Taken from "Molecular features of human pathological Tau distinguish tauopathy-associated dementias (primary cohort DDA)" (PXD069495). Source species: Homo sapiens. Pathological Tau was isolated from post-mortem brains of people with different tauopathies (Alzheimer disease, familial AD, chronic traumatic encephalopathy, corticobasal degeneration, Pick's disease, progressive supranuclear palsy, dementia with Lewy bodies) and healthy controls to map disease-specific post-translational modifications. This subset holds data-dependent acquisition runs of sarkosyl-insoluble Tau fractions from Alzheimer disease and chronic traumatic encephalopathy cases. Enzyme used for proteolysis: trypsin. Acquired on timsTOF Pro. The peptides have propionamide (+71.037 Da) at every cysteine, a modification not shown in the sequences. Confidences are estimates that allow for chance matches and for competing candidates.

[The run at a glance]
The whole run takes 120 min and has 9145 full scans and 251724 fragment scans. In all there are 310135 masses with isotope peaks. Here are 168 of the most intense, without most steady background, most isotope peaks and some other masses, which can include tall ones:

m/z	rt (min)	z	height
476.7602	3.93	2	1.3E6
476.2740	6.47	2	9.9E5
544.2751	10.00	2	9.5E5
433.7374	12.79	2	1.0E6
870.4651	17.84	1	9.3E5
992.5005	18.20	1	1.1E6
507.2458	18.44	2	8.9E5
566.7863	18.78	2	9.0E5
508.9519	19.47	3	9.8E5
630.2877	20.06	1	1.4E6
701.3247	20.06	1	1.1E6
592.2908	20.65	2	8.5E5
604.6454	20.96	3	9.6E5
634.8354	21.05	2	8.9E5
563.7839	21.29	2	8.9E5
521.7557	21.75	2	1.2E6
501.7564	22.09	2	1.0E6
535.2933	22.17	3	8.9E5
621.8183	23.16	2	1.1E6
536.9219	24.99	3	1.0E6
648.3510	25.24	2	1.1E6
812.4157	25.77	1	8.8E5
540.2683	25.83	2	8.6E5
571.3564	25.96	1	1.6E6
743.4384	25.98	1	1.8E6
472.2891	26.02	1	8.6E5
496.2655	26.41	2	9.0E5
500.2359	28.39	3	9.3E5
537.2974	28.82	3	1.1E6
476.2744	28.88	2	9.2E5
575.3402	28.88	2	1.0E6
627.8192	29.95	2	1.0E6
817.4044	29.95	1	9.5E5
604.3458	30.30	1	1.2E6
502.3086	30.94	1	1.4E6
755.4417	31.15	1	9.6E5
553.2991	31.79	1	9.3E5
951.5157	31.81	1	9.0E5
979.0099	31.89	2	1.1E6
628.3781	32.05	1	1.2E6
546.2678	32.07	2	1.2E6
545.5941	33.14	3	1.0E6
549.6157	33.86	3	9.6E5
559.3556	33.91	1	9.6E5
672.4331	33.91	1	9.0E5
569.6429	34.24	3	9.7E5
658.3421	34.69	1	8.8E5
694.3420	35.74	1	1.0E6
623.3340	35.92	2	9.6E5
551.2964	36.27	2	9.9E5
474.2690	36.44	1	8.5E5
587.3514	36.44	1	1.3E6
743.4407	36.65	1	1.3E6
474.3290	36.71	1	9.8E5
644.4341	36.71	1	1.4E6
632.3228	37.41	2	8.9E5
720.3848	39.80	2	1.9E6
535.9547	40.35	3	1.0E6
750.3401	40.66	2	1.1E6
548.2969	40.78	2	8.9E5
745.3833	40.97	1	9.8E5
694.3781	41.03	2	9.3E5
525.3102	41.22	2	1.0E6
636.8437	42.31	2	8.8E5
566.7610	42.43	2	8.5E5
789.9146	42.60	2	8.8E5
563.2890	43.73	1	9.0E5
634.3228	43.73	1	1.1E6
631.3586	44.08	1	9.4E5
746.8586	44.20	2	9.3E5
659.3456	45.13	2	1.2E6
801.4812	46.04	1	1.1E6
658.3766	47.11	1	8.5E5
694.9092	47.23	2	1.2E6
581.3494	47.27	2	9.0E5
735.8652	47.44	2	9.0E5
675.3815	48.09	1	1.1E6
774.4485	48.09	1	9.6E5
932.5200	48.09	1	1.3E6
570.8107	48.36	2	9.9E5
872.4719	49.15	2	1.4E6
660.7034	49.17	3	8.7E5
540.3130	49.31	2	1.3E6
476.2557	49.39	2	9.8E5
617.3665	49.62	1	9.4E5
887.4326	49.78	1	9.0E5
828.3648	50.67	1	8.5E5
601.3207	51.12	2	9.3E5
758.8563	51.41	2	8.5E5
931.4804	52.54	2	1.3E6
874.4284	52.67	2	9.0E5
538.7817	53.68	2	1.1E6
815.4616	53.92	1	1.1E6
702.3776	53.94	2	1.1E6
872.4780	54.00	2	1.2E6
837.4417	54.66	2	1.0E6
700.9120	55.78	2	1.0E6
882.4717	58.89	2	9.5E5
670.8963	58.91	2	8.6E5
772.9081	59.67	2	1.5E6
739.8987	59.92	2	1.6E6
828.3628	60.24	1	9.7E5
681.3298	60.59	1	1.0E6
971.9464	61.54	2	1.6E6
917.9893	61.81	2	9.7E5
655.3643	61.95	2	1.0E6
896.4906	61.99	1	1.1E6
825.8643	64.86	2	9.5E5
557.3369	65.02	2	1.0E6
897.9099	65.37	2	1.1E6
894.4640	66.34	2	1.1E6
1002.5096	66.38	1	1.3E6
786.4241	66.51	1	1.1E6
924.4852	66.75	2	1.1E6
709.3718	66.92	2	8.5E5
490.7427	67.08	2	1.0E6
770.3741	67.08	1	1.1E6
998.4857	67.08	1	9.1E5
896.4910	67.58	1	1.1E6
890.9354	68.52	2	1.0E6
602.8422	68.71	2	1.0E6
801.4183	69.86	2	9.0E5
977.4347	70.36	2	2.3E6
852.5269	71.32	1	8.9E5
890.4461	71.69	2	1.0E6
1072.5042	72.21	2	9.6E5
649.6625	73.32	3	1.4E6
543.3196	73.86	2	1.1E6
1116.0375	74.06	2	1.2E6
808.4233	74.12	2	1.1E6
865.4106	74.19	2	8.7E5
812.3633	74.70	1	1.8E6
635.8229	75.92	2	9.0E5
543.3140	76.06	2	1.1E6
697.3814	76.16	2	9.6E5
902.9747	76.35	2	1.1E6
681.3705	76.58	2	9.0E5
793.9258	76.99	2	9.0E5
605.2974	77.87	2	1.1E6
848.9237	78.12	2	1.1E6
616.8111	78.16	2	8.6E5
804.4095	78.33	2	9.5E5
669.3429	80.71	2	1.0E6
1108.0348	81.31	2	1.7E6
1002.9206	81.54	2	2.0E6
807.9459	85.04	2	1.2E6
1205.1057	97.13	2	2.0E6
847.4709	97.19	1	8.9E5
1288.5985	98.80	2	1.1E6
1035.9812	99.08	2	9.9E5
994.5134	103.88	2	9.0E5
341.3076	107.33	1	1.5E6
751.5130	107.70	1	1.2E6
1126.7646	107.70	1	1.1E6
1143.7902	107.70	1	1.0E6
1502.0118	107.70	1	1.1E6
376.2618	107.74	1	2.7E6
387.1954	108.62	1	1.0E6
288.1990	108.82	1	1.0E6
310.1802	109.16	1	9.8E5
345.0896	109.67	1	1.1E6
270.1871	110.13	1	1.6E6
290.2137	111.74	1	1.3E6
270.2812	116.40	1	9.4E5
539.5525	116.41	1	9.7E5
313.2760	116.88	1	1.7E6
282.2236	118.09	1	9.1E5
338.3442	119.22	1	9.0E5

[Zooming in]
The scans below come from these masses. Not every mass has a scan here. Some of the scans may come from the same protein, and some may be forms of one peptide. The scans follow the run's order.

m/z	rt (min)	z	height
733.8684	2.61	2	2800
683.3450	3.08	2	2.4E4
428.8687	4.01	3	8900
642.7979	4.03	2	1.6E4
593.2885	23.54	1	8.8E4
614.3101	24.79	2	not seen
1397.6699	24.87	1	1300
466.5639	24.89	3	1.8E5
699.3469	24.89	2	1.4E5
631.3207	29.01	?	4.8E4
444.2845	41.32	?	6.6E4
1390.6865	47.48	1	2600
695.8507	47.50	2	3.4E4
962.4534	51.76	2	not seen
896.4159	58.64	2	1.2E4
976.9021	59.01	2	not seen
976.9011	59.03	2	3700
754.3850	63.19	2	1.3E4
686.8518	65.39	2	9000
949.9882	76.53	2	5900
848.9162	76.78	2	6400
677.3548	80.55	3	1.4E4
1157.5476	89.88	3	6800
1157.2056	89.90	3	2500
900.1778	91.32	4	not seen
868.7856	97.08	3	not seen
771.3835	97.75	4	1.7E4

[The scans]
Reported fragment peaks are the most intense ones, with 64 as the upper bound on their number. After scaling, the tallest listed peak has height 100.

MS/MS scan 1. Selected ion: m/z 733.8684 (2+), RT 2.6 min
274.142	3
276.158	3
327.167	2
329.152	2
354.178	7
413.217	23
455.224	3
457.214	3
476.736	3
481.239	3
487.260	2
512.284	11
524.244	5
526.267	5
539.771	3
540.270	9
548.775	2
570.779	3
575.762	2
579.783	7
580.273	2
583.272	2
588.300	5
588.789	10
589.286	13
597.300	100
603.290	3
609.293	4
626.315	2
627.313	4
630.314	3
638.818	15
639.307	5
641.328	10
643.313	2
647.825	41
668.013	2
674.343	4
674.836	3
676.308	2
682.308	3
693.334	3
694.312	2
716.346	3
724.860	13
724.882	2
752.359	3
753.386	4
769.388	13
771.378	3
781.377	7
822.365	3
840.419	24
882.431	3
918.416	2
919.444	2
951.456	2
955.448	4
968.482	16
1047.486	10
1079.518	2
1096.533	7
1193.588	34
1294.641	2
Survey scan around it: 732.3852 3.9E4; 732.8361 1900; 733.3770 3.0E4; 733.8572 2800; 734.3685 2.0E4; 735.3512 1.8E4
Likeliest peptide: TATPQQAQEVHEK
Estimated probability: 99%
Protein: Triosephosphate isomerase (TPI1, P60174)
Ion assignments:
274.14  b3
276.16  y2
327.17  internal-TPQ
354.18  internal-PQQ
413.22  y3
455.22  internal-TPQQ
481.24  b5-H2O
512.28  y4
539.77  y9-H2O^2
540.27  y9-NH3^2
548.78  y9^2
588.30  y10-H2O^2
588.79  y10-NH3^2
589.29  y10-NH3^2 iso1
597.30  y10^2
609.29  b6-H2O
627.31  b6
638.82  y11-H2O^2
639.31  y11-NH3^2
641.33  y5
647.83  y11^2
674.34  y12-H2O^2
674.84  y12-NH3^2
724.86  prec-H2O^2
752.36  y6-NH3
769.39  y6
840.42  y7
951.46  y8-NH3
955.45  b9
968.48  y8
1079.52  y9-NH3
1096.53  y9
1193.59  y10
1294.64  y11

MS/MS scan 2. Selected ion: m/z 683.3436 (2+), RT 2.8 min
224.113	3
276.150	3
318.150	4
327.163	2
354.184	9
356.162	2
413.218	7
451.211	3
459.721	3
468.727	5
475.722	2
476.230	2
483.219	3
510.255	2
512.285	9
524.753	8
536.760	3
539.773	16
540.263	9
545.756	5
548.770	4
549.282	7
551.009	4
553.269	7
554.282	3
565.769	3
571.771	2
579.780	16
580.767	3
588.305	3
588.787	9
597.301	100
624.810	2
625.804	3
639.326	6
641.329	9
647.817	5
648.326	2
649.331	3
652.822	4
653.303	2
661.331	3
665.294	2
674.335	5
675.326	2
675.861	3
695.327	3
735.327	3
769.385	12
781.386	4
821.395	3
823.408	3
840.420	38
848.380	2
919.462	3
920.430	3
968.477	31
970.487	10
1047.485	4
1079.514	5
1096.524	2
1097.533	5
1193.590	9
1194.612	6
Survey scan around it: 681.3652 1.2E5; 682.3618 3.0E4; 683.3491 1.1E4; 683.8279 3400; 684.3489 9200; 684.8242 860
Compared with scan 1, this peptide measures about 101.05 Da lighter. The peaks in common include scan 1's y5, y6, y7, y8, y9, y9^2, y10 and y11^2.
Likeliest peptide: ATPQQAQEVHEK
Estimated probability: 99%
Protein: Triosephosphate isomerase (TPI1, P60174)
Ion assignments:
413.22  y3
476.23  y8-NH3^2
512.29  y4
536.76  b10-H2O^2
539.77  y9-H2O^2
540.26  y9-NH3^2
548.77  y9^2
553.27  internal-PQQAQ
588.31  y10-H2O^2
588.79  y10-NH3^2
597.30  b6
641.33  y5
647.82  y11^2
674.34  prec-H2O^2
769.39  y6
823.41  y7-NH3
840.42  y7
968.48  y8
1079.51  y9-NH3
1096.52  y9
1193.59  y10

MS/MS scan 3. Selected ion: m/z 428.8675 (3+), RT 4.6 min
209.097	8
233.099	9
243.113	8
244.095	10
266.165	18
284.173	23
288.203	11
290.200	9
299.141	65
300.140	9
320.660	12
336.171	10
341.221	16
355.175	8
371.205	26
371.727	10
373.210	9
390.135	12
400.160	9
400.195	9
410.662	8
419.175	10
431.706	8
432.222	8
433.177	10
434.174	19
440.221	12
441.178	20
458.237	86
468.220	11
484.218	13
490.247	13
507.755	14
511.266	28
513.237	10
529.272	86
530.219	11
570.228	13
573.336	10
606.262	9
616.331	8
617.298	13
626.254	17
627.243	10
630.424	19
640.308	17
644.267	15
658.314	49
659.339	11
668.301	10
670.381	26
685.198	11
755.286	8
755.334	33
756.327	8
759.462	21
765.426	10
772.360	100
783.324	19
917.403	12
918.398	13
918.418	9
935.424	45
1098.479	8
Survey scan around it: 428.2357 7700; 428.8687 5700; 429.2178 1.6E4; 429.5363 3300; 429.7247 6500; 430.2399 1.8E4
Likeliest peptide: SVYYNEASSHK
Estimated probability: 99%
Protein: Tubulin beta-3 chain (TUBB3, Q13509)
Ion assignments:
244.10  internal-NE
284.17  y2
320.66  y6-H2O^2
371.21  y3
440.22  y4-H2O
441.18  internal-YYN
458.24  y4
468.22  y8^2
511.27  y5-H2O
513.24  b4
529.27  y5
640.31  y6-H2O
658.31  y6
755.33  y7-NH3
756.33  b6
772.36  y7
917.40  y8-H2O
918.40  y8-NH3
935.42  y8
1098.48  y9

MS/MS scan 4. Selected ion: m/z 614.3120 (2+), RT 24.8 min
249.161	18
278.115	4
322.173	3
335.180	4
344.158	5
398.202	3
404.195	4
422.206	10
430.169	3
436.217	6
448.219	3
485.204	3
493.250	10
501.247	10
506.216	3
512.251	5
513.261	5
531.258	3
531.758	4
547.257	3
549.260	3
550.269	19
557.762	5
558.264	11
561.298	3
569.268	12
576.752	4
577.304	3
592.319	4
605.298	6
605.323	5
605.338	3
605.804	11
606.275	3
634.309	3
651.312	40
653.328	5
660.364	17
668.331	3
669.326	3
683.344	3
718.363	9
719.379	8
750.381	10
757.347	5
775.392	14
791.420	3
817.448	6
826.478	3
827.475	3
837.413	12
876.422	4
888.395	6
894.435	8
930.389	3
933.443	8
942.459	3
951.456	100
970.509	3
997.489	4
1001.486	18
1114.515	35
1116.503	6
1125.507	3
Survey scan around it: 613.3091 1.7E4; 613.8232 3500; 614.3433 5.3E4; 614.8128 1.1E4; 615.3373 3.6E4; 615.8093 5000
Likeliest peptide: IYGGSVTGATCK
Estimated probability: 99%
Protein: Triosephosphate isomerase (TPI1, P60174)
Ion assignments:
249.16  a2
278.12  internal-YGG
404.20  y3-H2O
422.21  y3
550.27  y5
557.76  y11^2
605.30  prec-H2O^2
651.31  y6
750.38  y7
837.41  y8
876.42  y9-H2O
894.44  y9
933.44  y10-H2O
951.46  y10
1114.52  y11

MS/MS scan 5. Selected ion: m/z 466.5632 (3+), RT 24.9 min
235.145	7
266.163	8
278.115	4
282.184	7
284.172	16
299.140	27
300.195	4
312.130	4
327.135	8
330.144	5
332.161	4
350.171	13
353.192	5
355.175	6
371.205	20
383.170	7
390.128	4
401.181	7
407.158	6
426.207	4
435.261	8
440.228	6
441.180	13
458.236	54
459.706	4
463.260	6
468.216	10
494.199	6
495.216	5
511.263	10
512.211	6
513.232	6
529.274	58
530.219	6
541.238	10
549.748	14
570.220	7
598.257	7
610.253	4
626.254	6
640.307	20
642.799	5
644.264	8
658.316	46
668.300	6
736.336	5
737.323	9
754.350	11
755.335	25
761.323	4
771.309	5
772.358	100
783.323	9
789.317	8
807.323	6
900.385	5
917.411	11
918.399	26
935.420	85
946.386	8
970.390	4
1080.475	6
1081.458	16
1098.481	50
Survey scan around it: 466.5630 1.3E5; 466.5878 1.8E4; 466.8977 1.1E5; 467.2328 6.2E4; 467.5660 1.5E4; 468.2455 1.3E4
Relative to scan 3, the neutral mass is about 113.09 Da heavier. Shared peaks include scan 3's y3, y4, y5, y6, y7, y8, y8^2 and y9.
Likeliest peptide: ISVYYNEASSHK
Estimated probability: 99%
Protein: Tubulin beta-3 chain (TUBB3, Q13509)
Ion assignments:
266.16  y2-H2O
278.12  internal-YN
282.18  b3-H2O
284.17  y2
299.14  internal-YY-CO
300.20  b3
312.13  internal-SSH
327.14  internal-YY
332.16  internal-SVY-H2O
350.17  internal-SVY
353.19  y3-H2O
371.21  y3
383.17  internal-ASSH
407.16  internal-YNE
426.21  internal-VYY
435.26  a4
440.23  y4-H2O
441.18  internal-YYN
458.24  y4
459.71  y8-NH3^2
463.26  b4
468.22  y8^2
511.26  y5-H2O
513.23  internal-SVYY
529.27  y5
541.24  y9-NH3^2
549.75  y9^2
570.22  internal-YYNE
640.31  y6-H2O
642.80  y11^2
658.32  y6
754.35  y7-H2O
755.34  y7-NH3
772.36  y7
917.41  y8-H2O
918.40  y8-NH3
935.42  y8
1080.48  y9-H2O
1081.46  y9-NH3
1098.48  y9

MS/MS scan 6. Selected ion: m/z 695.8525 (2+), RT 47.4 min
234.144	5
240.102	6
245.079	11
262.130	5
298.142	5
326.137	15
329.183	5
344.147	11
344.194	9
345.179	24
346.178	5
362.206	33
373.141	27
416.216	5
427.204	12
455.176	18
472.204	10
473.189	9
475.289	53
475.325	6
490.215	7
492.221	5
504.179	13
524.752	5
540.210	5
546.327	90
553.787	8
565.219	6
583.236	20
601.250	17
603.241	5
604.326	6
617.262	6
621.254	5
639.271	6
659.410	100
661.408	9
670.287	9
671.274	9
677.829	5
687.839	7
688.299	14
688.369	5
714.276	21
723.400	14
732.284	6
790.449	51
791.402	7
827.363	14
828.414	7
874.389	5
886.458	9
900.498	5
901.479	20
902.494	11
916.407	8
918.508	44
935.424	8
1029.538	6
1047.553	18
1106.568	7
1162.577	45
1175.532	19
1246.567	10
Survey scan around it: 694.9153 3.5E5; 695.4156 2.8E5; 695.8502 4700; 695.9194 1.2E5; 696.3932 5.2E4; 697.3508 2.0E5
Likeliest peptide: EVDEQMLAIQSK
Estimated probability: 99%
Protein: Tubulin beta-3 chain (TUBB3, Q13509) (or a close relative)
Ion assignments:
234.14  y2
245.08  internal-DE
326.14  b3-H2O
329.18  internal-IQS
344.15  b3
344.19  y3-H2O
345.18  y3-NH3
362.21  y3
455.18  b4-H2O
472.20  internal-VDEQ
473.19  b4
475.29  y4
504.18  internal-DEQM
546.33  y5
583.24  b5-H2O
601.25  b5
659.41  y6
714.28  b6-H2O
732.28  b6
790.45  y7
827.36  b7-H2O
900.50  y8-H2O
901.48  y8-NH3
916.41  b8
918.51  y8
1029.54  y9-H2O
1047.55  y9
1162.58  y10

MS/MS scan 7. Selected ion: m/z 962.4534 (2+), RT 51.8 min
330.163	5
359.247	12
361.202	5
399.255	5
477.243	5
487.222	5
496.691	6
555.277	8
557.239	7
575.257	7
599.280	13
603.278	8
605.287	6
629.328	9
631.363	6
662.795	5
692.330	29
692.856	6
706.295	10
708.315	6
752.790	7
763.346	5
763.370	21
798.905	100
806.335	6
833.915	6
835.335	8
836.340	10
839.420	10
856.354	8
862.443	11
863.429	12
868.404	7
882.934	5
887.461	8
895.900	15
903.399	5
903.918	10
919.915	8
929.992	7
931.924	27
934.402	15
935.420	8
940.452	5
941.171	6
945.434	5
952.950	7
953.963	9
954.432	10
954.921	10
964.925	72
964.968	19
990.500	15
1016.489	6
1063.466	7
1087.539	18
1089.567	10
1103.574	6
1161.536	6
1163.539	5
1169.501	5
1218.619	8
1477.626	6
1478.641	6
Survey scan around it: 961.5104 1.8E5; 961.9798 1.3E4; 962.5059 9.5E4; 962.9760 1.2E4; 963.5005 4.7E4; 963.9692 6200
Likeliest peptide: AFGLESSGIAGTTSDEPER
Estimated probability: 30%
Also possible: MPYIDESPTMSPQLSAR picked at isotope +1, probability 5%
Another sequence also explains some of the peaks.
Protein: SWI/SNF complex subunit SMARCC2 (SMARCC2, Q8TAQ2), if the peptide is right
Ion assignments for the first candidate:
487.22  y9-H2O^2
605.29  b6
692.33  b7
862.44  b9
934.40  y8
953.96  prec-NH3^2
990.50  b11

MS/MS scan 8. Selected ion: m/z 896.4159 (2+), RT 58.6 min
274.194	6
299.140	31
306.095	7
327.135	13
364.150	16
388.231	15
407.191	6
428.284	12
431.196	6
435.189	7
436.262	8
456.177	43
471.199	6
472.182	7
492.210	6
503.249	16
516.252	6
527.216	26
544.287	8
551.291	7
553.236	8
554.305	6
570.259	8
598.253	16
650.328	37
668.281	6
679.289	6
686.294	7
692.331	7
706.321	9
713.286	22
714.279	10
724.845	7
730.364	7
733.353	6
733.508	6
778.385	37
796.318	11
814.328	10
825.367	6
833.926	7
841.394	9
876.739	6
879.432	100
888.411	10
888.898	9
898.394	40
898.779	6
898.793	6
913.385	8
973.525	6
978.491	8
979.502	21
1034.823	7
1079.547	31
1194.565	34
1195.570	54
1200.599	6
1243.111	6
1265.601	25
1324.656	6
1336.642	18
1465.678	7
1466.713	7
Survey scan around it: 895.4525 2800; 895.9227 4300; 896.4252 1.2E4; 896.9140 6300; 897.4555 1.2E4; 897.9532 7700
Likeliest peptide: YYEAADTVTQFDNVR
Estimated probability: 99%
Protein: SWI/SNF complex subunit SMARCC2 (SMARCC2, Q8TAQ2)
Ion assignments:
299.14  a2
327.14  b2
364.15  internal-YEA
388.23  y3
435.19  internal-YEAA
456.18  b3
492.21  internal-TQFD
503.25  y4
527.22  b4
570.26  a5
598.25  b5
650.33  y5
713.29  b6
724.85  y13-NH3^2
733.35  y13^2
778.39  y6
796.32  b7-H2O
814.33  b7
879.43  y7
913.39  b8
978.49  y8
1079.55  y9
1194.57  y10
1265.60  y11
1336.64  y12
1465.68  y13

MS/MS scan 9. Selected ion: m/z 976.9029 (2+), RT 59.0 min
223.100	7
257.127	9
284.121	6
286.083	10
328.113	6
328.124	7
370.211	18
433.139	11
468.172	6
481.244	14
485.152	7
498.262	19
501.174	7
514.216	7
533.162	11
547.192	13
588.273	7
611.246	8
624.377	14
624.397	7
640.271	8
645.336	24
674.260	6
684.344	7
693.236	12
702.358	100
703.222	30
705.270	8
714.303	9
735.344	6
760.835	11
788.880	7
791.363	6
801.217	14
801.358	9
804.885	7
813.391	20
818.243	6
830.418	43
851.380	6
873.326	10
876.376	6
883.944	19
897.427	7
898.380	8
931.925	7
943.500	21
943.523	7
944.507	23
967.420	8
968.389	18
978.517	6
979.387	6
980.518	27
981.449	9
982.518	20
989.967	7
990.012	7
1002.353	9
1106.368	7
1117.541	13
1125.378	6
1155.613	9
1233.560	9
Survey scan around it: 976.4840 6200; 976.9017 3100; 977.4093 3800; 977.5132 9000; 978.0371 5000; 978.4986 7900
Likeliest peptide: ECENCDCLQGFQLTH
Estimated probability: 99%
Protein: Tubulin beta-3 chain (TUBB3, Q13509)
Ion assignments:
257.13  y2
286.08  b2-H2O
370.21  y3
433.14  b3
481.24  y4-NH3
498.26  y4
645.34  y5
684.34  y6-H2O
702.36  y6
703.22  b5-H2O
760.84  y12^2
813.39  y7-NH3
818.24  b6-H2O
830.42  y7
943.50  y8
944.51  y8 iso1
968.39  prec-NH3^2
1106.37  b8-NH3
1117.54  y9

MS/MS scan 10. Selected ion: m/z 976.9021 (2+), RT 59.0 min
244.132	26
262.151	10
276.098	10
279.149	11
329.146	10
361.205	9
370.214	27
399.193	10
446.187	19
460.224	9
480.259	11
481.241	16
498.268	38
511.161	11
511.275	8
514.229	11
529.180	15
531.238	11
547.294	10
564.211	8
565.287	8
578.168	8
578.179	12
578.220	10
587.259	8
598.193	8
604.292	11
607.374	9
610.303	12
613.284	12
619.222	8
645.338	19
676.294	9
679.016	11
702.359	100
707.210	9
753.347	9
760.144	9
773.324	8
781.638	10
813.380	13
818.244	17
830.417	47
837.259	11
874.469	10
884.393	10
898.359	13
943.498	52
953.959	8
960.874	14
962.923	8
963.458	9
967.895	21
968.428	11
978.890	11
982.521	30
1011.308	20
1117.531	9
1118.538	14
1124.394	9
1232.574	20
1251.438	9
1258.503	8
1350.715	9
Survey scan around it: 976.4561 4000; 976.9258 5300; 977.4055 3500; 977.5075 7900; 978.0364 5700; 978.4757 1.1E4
Same precursor as scan 9 and at about the same time. Recurring here: that scan's y3, y4, y5, y6, y7, y8 and y9.
Likeliest peptide: ECENCDCLQGFQLTH
Estimated probability: 99%
Protein: Tubulin beta-3 chain (TUBB3, Q13509)
Ion assignments:
276.10  a2
370.21  y3
480.26  y4-H2O
481.24  y4-NH3
498.27  y4
529.18  b4-H2O
578.17  internal-NCDC
645.34  y5
702.36  y6
813.38  y7-NH3
818.24  b6-H2O
830.42  y7
943.50  y8
967.90  prec-H2O^2
1117.53  y9
1232.57  y10
1251.44  b9

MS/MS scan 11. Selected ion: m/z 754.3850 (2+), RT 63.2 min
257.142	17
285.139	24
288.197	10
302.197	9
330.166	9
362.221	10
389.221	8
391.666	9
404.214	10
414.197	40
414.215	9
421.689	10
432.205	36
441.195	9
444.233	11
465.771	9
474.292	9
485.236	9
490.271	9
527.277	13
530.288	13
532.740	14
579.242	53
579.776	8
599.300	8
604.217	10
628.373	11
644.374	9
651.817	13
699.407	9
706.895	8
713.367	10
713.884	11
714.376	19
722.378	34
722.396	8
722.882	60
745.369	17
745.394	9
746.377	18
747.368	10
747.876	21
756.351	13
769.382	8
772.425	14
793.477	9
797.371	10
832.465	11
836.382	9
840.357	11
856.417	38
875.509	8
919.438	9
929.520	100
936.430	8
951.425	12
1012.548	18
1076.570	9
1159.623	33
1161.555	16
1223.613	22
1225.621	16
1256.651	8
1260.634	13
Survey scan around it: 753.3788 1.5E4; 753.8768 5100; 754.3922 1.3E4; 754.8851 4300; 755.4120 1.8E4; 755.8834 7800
Likeliest peptide: HFFM(+15.99)PGFAPLTAR
Estimated probability: 99%
Protein: Tubulin beta-3 chain (TUBB3, Q13509)
Ion assignments:
257.14  a2
285.14  b2
404.21  a3
414.20  b3-H2O
432.21  b3
579.24  b4
628.37  y6
722.38  prec-CH4SO^2
745.37  prec-H2O^2
832.47  y8
929.52  y9
951.43  b8
1076.57  y10
1159.62  y11-CH4SO
1161.56  b10
1223.61  y11

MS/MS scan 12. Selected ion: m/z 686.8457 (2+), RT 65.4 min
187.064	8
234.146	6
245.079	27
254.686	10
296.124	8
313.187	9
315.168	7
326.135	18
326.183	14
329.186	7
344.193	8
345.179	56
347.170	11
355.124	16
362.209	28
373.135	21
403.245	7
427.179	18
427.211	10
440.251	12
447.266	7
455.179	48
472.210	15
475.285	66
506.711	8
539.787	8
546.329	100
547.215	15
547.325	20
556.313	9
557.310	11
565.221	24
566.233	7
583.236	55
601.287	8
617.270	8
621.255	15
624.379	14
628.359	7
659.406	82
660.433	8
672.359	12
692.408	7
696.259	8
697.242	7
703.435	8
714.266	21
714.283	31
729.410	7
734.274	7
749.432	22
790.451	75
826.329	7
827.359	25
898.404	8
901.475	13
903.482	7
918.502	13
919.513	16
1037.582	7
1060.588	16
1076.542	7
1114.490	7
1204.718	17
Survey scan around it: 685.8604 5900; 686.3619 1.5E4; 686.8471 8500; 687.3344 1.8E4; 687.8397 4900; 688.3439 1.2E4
Relative to scan 6, the neutral mass is about 18.01 Da lighter. The peaks in common include that scan's y2, y3, y4, y5, y6, y7 and y8. Shifted by that mass: that scan's b3 to 326.14, b4 to 455.18, b5 to 583.24, b6 to 714.28, b8 to 898.40.
Likeliest peptide: (-18.01)-EVDEQMLAIQSK
Estimated probability: 75%
Protein: Tubulin beta-3 chain (TUBB3, Q13509) (or a close relative), if the peptide is right
Ion assignments:
234.15  y2
245.08  internal-DE
313.19  internal-AIQ
326.14  b3
329.19  internal-IQS
344.19  y3-H2O
345.18  y3-NH3
355.12  internal-DEQ-H2O
362.21  y3
373.14  internal-DEQ
455.18  b4
475.29  y4
546.33  y5
565.22  b5-H2O
583.24  b5
659.41  y6
696.26  b6-H2O
697.24  b6-NH3
714.28  b6
790.45  y7
827.36  b7
898.40  b8
901.48  y8-NH3
918.50  y8

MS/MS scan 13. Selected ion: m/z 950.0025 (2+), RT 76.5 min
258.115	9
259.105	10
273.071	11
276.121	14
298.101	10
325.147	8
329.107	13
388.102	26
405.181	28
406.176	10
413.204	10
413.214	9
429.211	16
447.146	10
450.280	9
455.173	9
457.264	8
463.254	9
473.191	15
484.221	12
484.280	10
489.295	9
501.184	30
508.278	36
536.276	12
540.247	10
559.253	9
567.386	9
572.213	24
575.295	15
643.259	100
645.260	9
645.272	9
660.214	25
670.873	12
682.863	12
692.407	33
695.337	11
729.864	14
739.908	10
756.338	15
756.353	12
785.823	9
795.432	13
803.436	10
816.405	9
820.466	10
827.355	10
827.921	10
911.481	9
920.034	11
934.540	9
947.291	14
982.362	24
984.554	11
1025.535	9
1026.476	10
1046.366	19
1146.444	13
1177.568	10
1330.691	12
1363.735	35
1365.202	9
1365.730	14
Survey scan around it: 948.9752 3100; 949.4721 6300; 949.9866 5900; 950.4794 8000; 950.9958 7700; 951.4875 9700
Likeliest peptide: SSTFIGNSTAIQELFKR
Estimated probability: 75%
Protein: Tubulin beta-3 chain (TUBB3, Q13509), if the peptide is right
Ion assignments:
276.12  b3
405.18  b4-H2O
450.28  y3
508.28  a5
536.28  b5
692.41  y5
803.44  y6-NH3
820.47  y6
1363.74  y12

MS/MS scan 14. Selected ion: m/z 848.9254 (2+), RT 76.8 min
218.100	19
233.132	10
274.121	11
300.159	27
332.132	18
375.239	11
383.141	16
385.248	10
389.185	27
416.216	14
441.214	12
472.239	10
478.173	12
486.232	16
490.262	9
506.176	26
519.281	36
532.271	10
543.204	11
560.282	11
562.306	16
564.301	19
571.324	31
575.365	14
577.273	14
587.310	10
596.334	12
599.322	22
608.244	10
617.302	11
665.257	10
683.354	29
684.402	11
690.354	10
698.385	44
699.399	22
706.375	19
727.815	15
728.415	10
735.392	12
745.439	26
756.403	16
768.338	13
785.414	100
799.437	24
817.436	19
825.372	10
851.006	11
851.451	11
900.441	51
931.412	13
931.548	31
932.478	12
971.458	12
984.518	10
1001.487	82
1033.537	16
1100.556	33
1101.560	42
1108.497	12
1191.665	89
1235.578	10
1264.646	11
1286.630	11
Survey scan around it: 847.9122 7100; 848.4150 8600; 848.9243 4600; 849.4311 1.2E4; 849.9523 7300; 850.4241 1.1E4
Likeliest peptide: EMACPYSVLISGDIK
Estimated probability: 90%
Protein: Protein FAM98B (FAM98B, Q52LJ0)
Ion assignments:
332.13  b3
506.18  b4
519.28  y5
596.33  y11^2
683.35  y12^2
728.42  y7-NH3
745.44  y7
931.55  y9
1191.67  y11

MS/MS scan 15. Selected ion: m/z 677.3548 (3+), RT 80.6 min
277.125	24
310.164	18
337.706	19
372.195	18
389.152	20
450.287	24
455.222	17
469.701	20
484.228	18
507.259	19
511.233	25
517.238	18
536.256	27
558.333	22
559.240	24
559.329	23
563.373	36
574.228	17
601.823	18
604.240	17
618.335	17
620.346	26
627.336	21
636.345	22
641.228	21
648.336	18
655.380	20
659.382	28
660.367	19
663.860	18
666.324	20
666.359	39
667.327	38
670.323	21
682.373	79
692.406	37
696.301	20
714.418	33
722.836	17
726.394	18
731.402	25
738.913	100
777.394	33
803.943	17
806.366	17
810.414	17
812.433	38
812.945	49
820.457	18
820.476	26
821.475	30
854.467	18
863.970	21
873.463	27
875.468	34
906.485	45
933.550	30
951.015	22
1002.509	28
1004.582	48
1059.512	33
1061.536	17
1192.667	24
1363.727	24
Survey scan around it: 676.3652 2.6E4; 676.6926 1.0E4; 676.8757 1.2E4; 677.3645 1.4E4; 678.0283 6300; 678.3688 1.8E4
Likeliest peptide: MSSTFIGNSTAIQELFKR
Estimated probability: 85%
Also possible: M(+15.99)ASTFIGNSTAIQELFKR, probability 15%
Another sequence also explains some of the peaks.
Protein: Tubulin beta-3 chain (TUBB3, Q13509)
Ion assignments for the first candidate:
337.71  y5-H2O^2
389.15  b4-H2O
450.29  y3
563.37  y4
682.37  y12^2
692.41  y5
738.91  y13^2
803.94  y14-NH3^2
812.43  y14^2
820.48  y6
854.47  y15-NH3^2
906.49  y16^2
933.55  y7
1004.58  y8
1192.67  y10
1363.73  y12

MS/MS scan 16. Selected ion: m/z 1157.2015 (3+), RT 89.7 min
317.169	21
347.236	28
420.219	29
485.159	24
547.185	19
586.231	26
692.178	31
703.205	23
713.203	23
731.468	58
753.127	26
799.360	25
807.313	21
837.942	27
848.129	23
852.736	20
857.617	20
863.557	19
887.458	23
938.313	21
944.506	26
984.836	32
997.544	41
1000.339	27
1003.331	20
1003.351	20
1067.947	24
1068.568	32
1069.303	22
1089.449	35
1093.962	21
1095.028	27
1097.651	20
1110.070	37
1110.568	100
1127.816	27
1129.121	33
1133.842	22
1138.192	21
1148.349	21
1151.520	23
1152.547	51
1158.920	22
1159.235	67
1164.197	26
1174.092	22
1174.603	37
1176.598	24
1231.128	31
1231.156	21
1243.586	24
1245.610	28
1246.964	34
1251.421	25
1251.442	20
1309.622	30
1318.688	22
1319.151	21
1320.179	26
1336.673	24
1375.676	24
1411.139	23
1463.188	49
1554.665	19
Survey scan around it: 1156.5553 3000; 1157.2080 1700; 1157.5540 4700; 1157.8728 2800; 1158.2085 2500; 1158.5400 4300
Likeliest peptide: ECENCDCLQGFQLTHSLGGGTGSGMGTLLISK
Estimated probability: 60%
Protein: Tubulin beta-3 chain (TUBB3, Q13509), if the peptide is right
Ion assignments:
347.24  y3
547.19  b4
703.21  b5-H2O
731.47  y7
887.46  y19^2
1067.95  b17^2
1110.07  y23^2
1151.52  prec-NH3^3
1174.09  y24^2
1174.60  y24^2 iso1
1251.44  b9
1318.69  y15-NH3

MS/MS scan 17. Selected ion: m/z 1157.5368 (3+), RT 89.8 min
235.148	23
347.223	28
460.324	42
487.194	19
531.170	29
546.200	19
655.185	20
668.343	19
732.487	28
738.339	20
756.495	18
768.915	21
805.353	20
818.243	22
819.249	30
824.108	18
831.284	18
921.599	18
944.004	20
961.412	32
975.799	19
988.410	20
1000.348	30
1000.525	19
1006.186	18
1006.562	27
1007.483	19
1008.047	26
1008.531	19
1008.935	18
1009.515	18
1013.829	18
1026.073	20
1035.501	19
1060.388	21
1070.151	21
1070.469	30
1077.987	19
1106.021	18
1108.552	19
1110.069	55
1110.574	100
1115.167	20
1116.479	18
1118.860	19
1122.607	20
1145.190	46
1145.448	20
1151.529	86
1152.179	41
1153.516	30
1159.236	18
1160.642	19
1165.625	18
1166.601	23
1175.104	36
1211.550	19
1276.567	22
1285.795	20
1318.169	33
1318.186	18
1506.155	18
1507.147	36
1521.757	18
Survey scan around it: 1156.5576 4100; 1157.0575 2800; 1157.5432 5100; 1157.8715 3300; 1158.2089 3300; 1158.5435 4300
Likeliest peptide: unknown

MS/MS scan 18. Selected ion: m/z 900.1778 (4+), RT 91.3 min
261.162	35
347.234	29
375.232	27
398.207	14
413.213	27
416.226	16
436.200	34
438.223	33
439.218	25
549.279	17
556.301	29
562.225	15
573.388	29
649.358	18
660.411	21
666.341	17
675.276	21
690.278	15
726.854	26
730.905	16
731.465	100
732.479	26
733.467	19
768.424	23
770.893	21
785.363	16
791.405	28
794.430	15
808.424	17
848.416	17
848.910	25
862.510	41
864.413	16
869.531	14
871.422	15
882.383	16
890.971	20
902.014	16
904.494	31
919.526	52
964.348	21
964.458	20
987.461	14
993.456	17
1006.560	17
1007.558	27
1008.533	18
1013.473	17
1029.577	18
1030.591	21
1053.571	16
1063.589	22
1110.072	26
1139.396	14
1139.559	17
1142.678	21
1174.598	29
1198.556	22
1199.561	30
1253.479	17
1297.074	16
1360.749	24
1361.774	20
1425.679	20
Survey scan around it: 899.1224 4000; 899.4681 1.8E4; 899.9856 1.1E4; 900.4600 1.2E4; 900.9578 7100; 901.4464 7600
Likeliest peptide: KECENCDCLQGFQLTHSLGGGTGSGMGTLLISK
Estimated probability: 90%
Protein: Tubulin beta-3 chain (TUBB3, Q13509)
Ion assignments:
347.23  y3
573.39  y5
675.28  b5
690.28  b10^2
731.47  y7
768.42  y17^2
862.51  y8
919.53  y9
964.35  b7
1006.56  y10
1063.59  y11
1110.07  y23^2

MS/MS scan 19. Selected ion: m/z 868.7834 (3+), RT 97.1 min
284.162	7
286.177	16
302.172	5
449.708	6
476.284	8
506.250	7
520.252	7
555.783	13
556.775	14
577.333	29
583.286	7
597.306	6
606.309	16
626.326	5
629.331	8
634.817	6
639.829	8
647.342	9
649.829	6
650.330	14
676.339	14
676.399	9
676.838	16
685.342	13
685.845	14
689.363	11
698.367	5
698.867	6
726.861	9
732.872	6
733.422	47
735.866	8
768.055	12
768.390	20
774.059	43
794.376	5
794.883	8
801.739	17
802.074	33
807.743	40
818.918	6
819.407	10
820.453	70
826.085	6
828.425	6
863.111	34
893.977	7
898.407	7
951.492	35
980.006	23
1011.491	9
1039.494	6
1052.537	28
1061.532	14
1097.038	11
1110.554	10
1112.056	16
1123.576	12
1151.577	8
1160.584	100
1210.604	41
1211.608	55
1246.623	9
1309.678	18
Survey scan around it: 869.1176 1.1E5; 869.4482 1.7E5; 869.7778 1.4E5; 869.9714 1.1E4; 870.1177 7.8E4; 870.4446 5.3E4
Likeliest peptide: LATPTYGDLN(-17.03)H(+15.99)LVSATMSGVTTSLR
Estimated probability: 35%
Protein: Tubulin beta-3 chain (TUBB3, Q13509), if the peptide is right
Ion assignments:
284.16  internal-VTT-H2O
286.18  b3
302.17  internal-VTT
476.28  y4
577.33  y5
629.33  b6-H2O
647.34  b6
676.40  y6
733.42  y7
820.45  y8
951.49  y9
1011.49  b10-H2O
1052.54  y10
1123.58  y11
1210.60  y12
1211.61  y12 iso1
1309.68  y13

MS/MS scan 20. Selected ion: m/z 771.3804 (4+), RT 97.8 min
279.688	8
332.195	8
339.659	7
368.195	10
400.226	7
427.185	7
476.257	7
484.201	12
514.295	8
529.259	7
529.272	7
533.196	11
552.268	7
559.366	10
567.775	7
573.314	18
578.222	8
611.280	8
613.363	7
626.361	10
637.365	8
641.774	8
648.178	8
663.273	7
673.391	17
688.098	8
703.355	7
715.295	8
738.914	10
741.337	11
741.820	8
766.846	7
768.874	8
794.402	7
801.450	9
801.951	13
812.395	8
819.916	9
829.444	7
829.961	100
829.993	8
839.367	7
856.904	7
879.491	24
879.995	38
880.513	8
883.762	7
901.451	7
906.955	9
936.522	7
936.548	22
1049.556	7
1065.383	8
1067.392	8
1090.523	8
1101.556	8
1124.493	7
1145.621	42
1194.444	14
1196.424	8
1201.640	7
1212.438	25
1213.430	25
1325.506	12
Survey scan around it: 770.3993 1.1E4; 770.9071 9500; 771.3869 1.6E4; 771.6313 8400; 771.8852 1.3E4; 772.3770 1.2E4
Likeliest peptide: ELASQPDVDGFLVGGASLKPEFVDIINAK with an iron(III) ion in place of three protons (+52.911 Da) (unlocalised)
Estimated probability: 40%
Protein: Triosephosphate isomerase (TPI1, P60174), if the peptide is right
Ion assignments:
279.69  y5^2
332.20  y3
529.26  b5
573.31  y10^2
637.37  y11^2
673.39  y6
741.34  b7
801.45  y15^2
801.95  y15^2 iso1
829.96  y16^2
879.49  y17^2
880.00  y17^2 iso1
1065.38  b10
1145.62  y10
1194.44  b11-H2O
1212.44  b11
1325.51  b12

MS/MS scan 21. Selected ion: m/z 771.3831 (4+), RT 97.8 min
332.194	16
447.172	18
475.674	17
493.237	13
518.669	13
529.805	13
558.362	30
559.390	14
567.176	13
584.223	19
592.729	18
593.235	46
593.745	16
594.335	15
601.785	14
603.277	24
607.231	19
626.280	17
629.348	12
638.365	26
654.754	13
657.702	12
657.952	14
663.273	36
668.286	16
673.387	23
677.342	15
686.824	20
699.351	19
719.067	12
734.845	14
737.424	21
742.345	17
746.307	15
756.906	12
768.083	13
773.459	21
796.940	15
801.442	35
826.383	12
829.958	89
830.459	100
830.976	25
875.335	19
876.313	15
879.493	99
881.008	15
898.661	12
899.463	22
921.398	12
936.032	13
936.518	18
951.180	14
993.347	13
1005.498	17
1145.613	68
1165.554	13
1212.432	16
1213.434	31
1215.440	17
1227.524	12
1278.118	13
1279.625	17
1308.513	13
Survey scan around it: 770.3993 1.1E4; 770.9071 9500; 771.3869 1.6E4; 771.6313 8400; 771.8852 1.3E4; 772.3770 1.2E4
Likeliest peptide: ELASQPDVDGFLVGGASLKPEFVDIINAK with an iron(III) ion in place of three protons (+52.911 Da); the site is not settled
Estimated probability: 40%
Protein: Triosephosphate isomerase (TPI1, P60174), if the peptide is right
Ion assignments:
332.19  y3
558.36  y5
673.39  y6
737.42  y13^2
801.44  y15^2
829.96  y16^2
830.46  y16^2 iso1
879.49  y17^2
936.03  y18^2
1145.61  y10
1212.43  b11
1308.51  b12-NH3

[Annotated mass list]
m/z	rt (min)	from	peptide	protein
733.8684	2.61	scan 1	TATPQQAQEVHEK	TPI1
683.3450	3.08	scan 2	ATPQQAQEVHEK	TPI1
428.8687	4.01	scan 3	SVYYNEASSHK	TUBB3
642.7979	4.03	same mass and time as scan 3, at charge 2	SVYYNEASSHK	TUBB3
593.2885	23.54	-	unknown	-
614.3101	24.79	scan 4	IYGGSVTGATCK	TPI1
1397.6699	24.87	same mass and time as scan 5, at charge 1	ISVYYNEASSHK	TUBB3
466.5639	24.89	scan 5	ISVYYNEASSHK	TUBB3
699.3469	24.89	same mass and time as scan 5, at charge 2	ISVYYNEASSHK	TUBB3
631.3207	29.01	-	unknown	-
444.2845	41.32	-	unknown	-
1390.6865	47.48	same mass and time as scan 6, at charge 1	EVDEQMLAIQSK	TUBB3 (or a close relative)
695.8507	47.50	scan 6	EVDEQMLAIQSK	TUBB3 (or a close relative)
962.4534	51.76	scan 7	AFGLESSGIAGTTSDEPER (only a guess)	SMARCC2, if the peptide is right
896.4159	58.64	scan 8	YYEAADTVTQFDNVR	SMARCC2
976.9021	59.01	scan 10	ECENCDCLQGFQLTH	TUBB3
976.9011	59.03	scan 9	ECENCDCLQGFQLTH	TUBB3
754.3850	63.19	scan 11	HFFM(+15.99)PGFAPLTAR	TUBB3
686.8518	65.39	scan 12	(-18.01)-EVDEQMLAIQSK (uncertain)	TUBB3 (or a close relative), if the peptide is right
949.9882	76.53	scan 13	SSTFIGNSTAIQELFKR (uncertain)	TUBB3, if the peptide is right
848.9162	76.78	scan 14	EMACPYSVLISGDIK	FAM98B
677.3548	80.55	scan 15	MSSTFIGNSTAIQELFKR	TUBB3
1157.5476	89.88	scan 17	unknown	-
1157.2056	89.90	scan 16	ECENCDCLQGFQLTHSLGGGTGSGMGTLLISK (uncertain)	TUBB3, if the peptide is right
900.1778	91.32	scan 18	KECENCDCLQGFQLTHSLGGGTGSGMGTLLISK	TUBB3
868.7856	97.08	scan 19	LATPTYGDLN(-17.03)H(+15.99)LVSATMSGVTTSLR (only a guess)	TUBB3, if the peptide is right
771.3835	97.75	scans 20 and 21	ELASQPDVDGFLVGGASLKPEFVDIINAK and an iron(III) ion in place of three protons (+52.911 Da), position not fixed by the fragments (only a guess)	TPI1, if the peptide is right

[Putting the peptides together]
- Scans 1, 2 and 4: 3 peptides of Triosephosphate isomerase (TPI1, P60174). These scans cover residues 176-188 and 208-219 of its 249 residues. Scans 20 and 21 may belong here too.
- Scans 3, 5, 6, 9, 10, 11, 15 and 18: 7 peptides of Tubulin beta-3 chain (TUBB3, Q13509). These scans cover residues 47-58, 122-154, 264-276, 325-336 and 363-380 of its 450 residues. 1 of the peptides could also come from a close relative. Scans 12, 13, 16 and 19 may belong here too.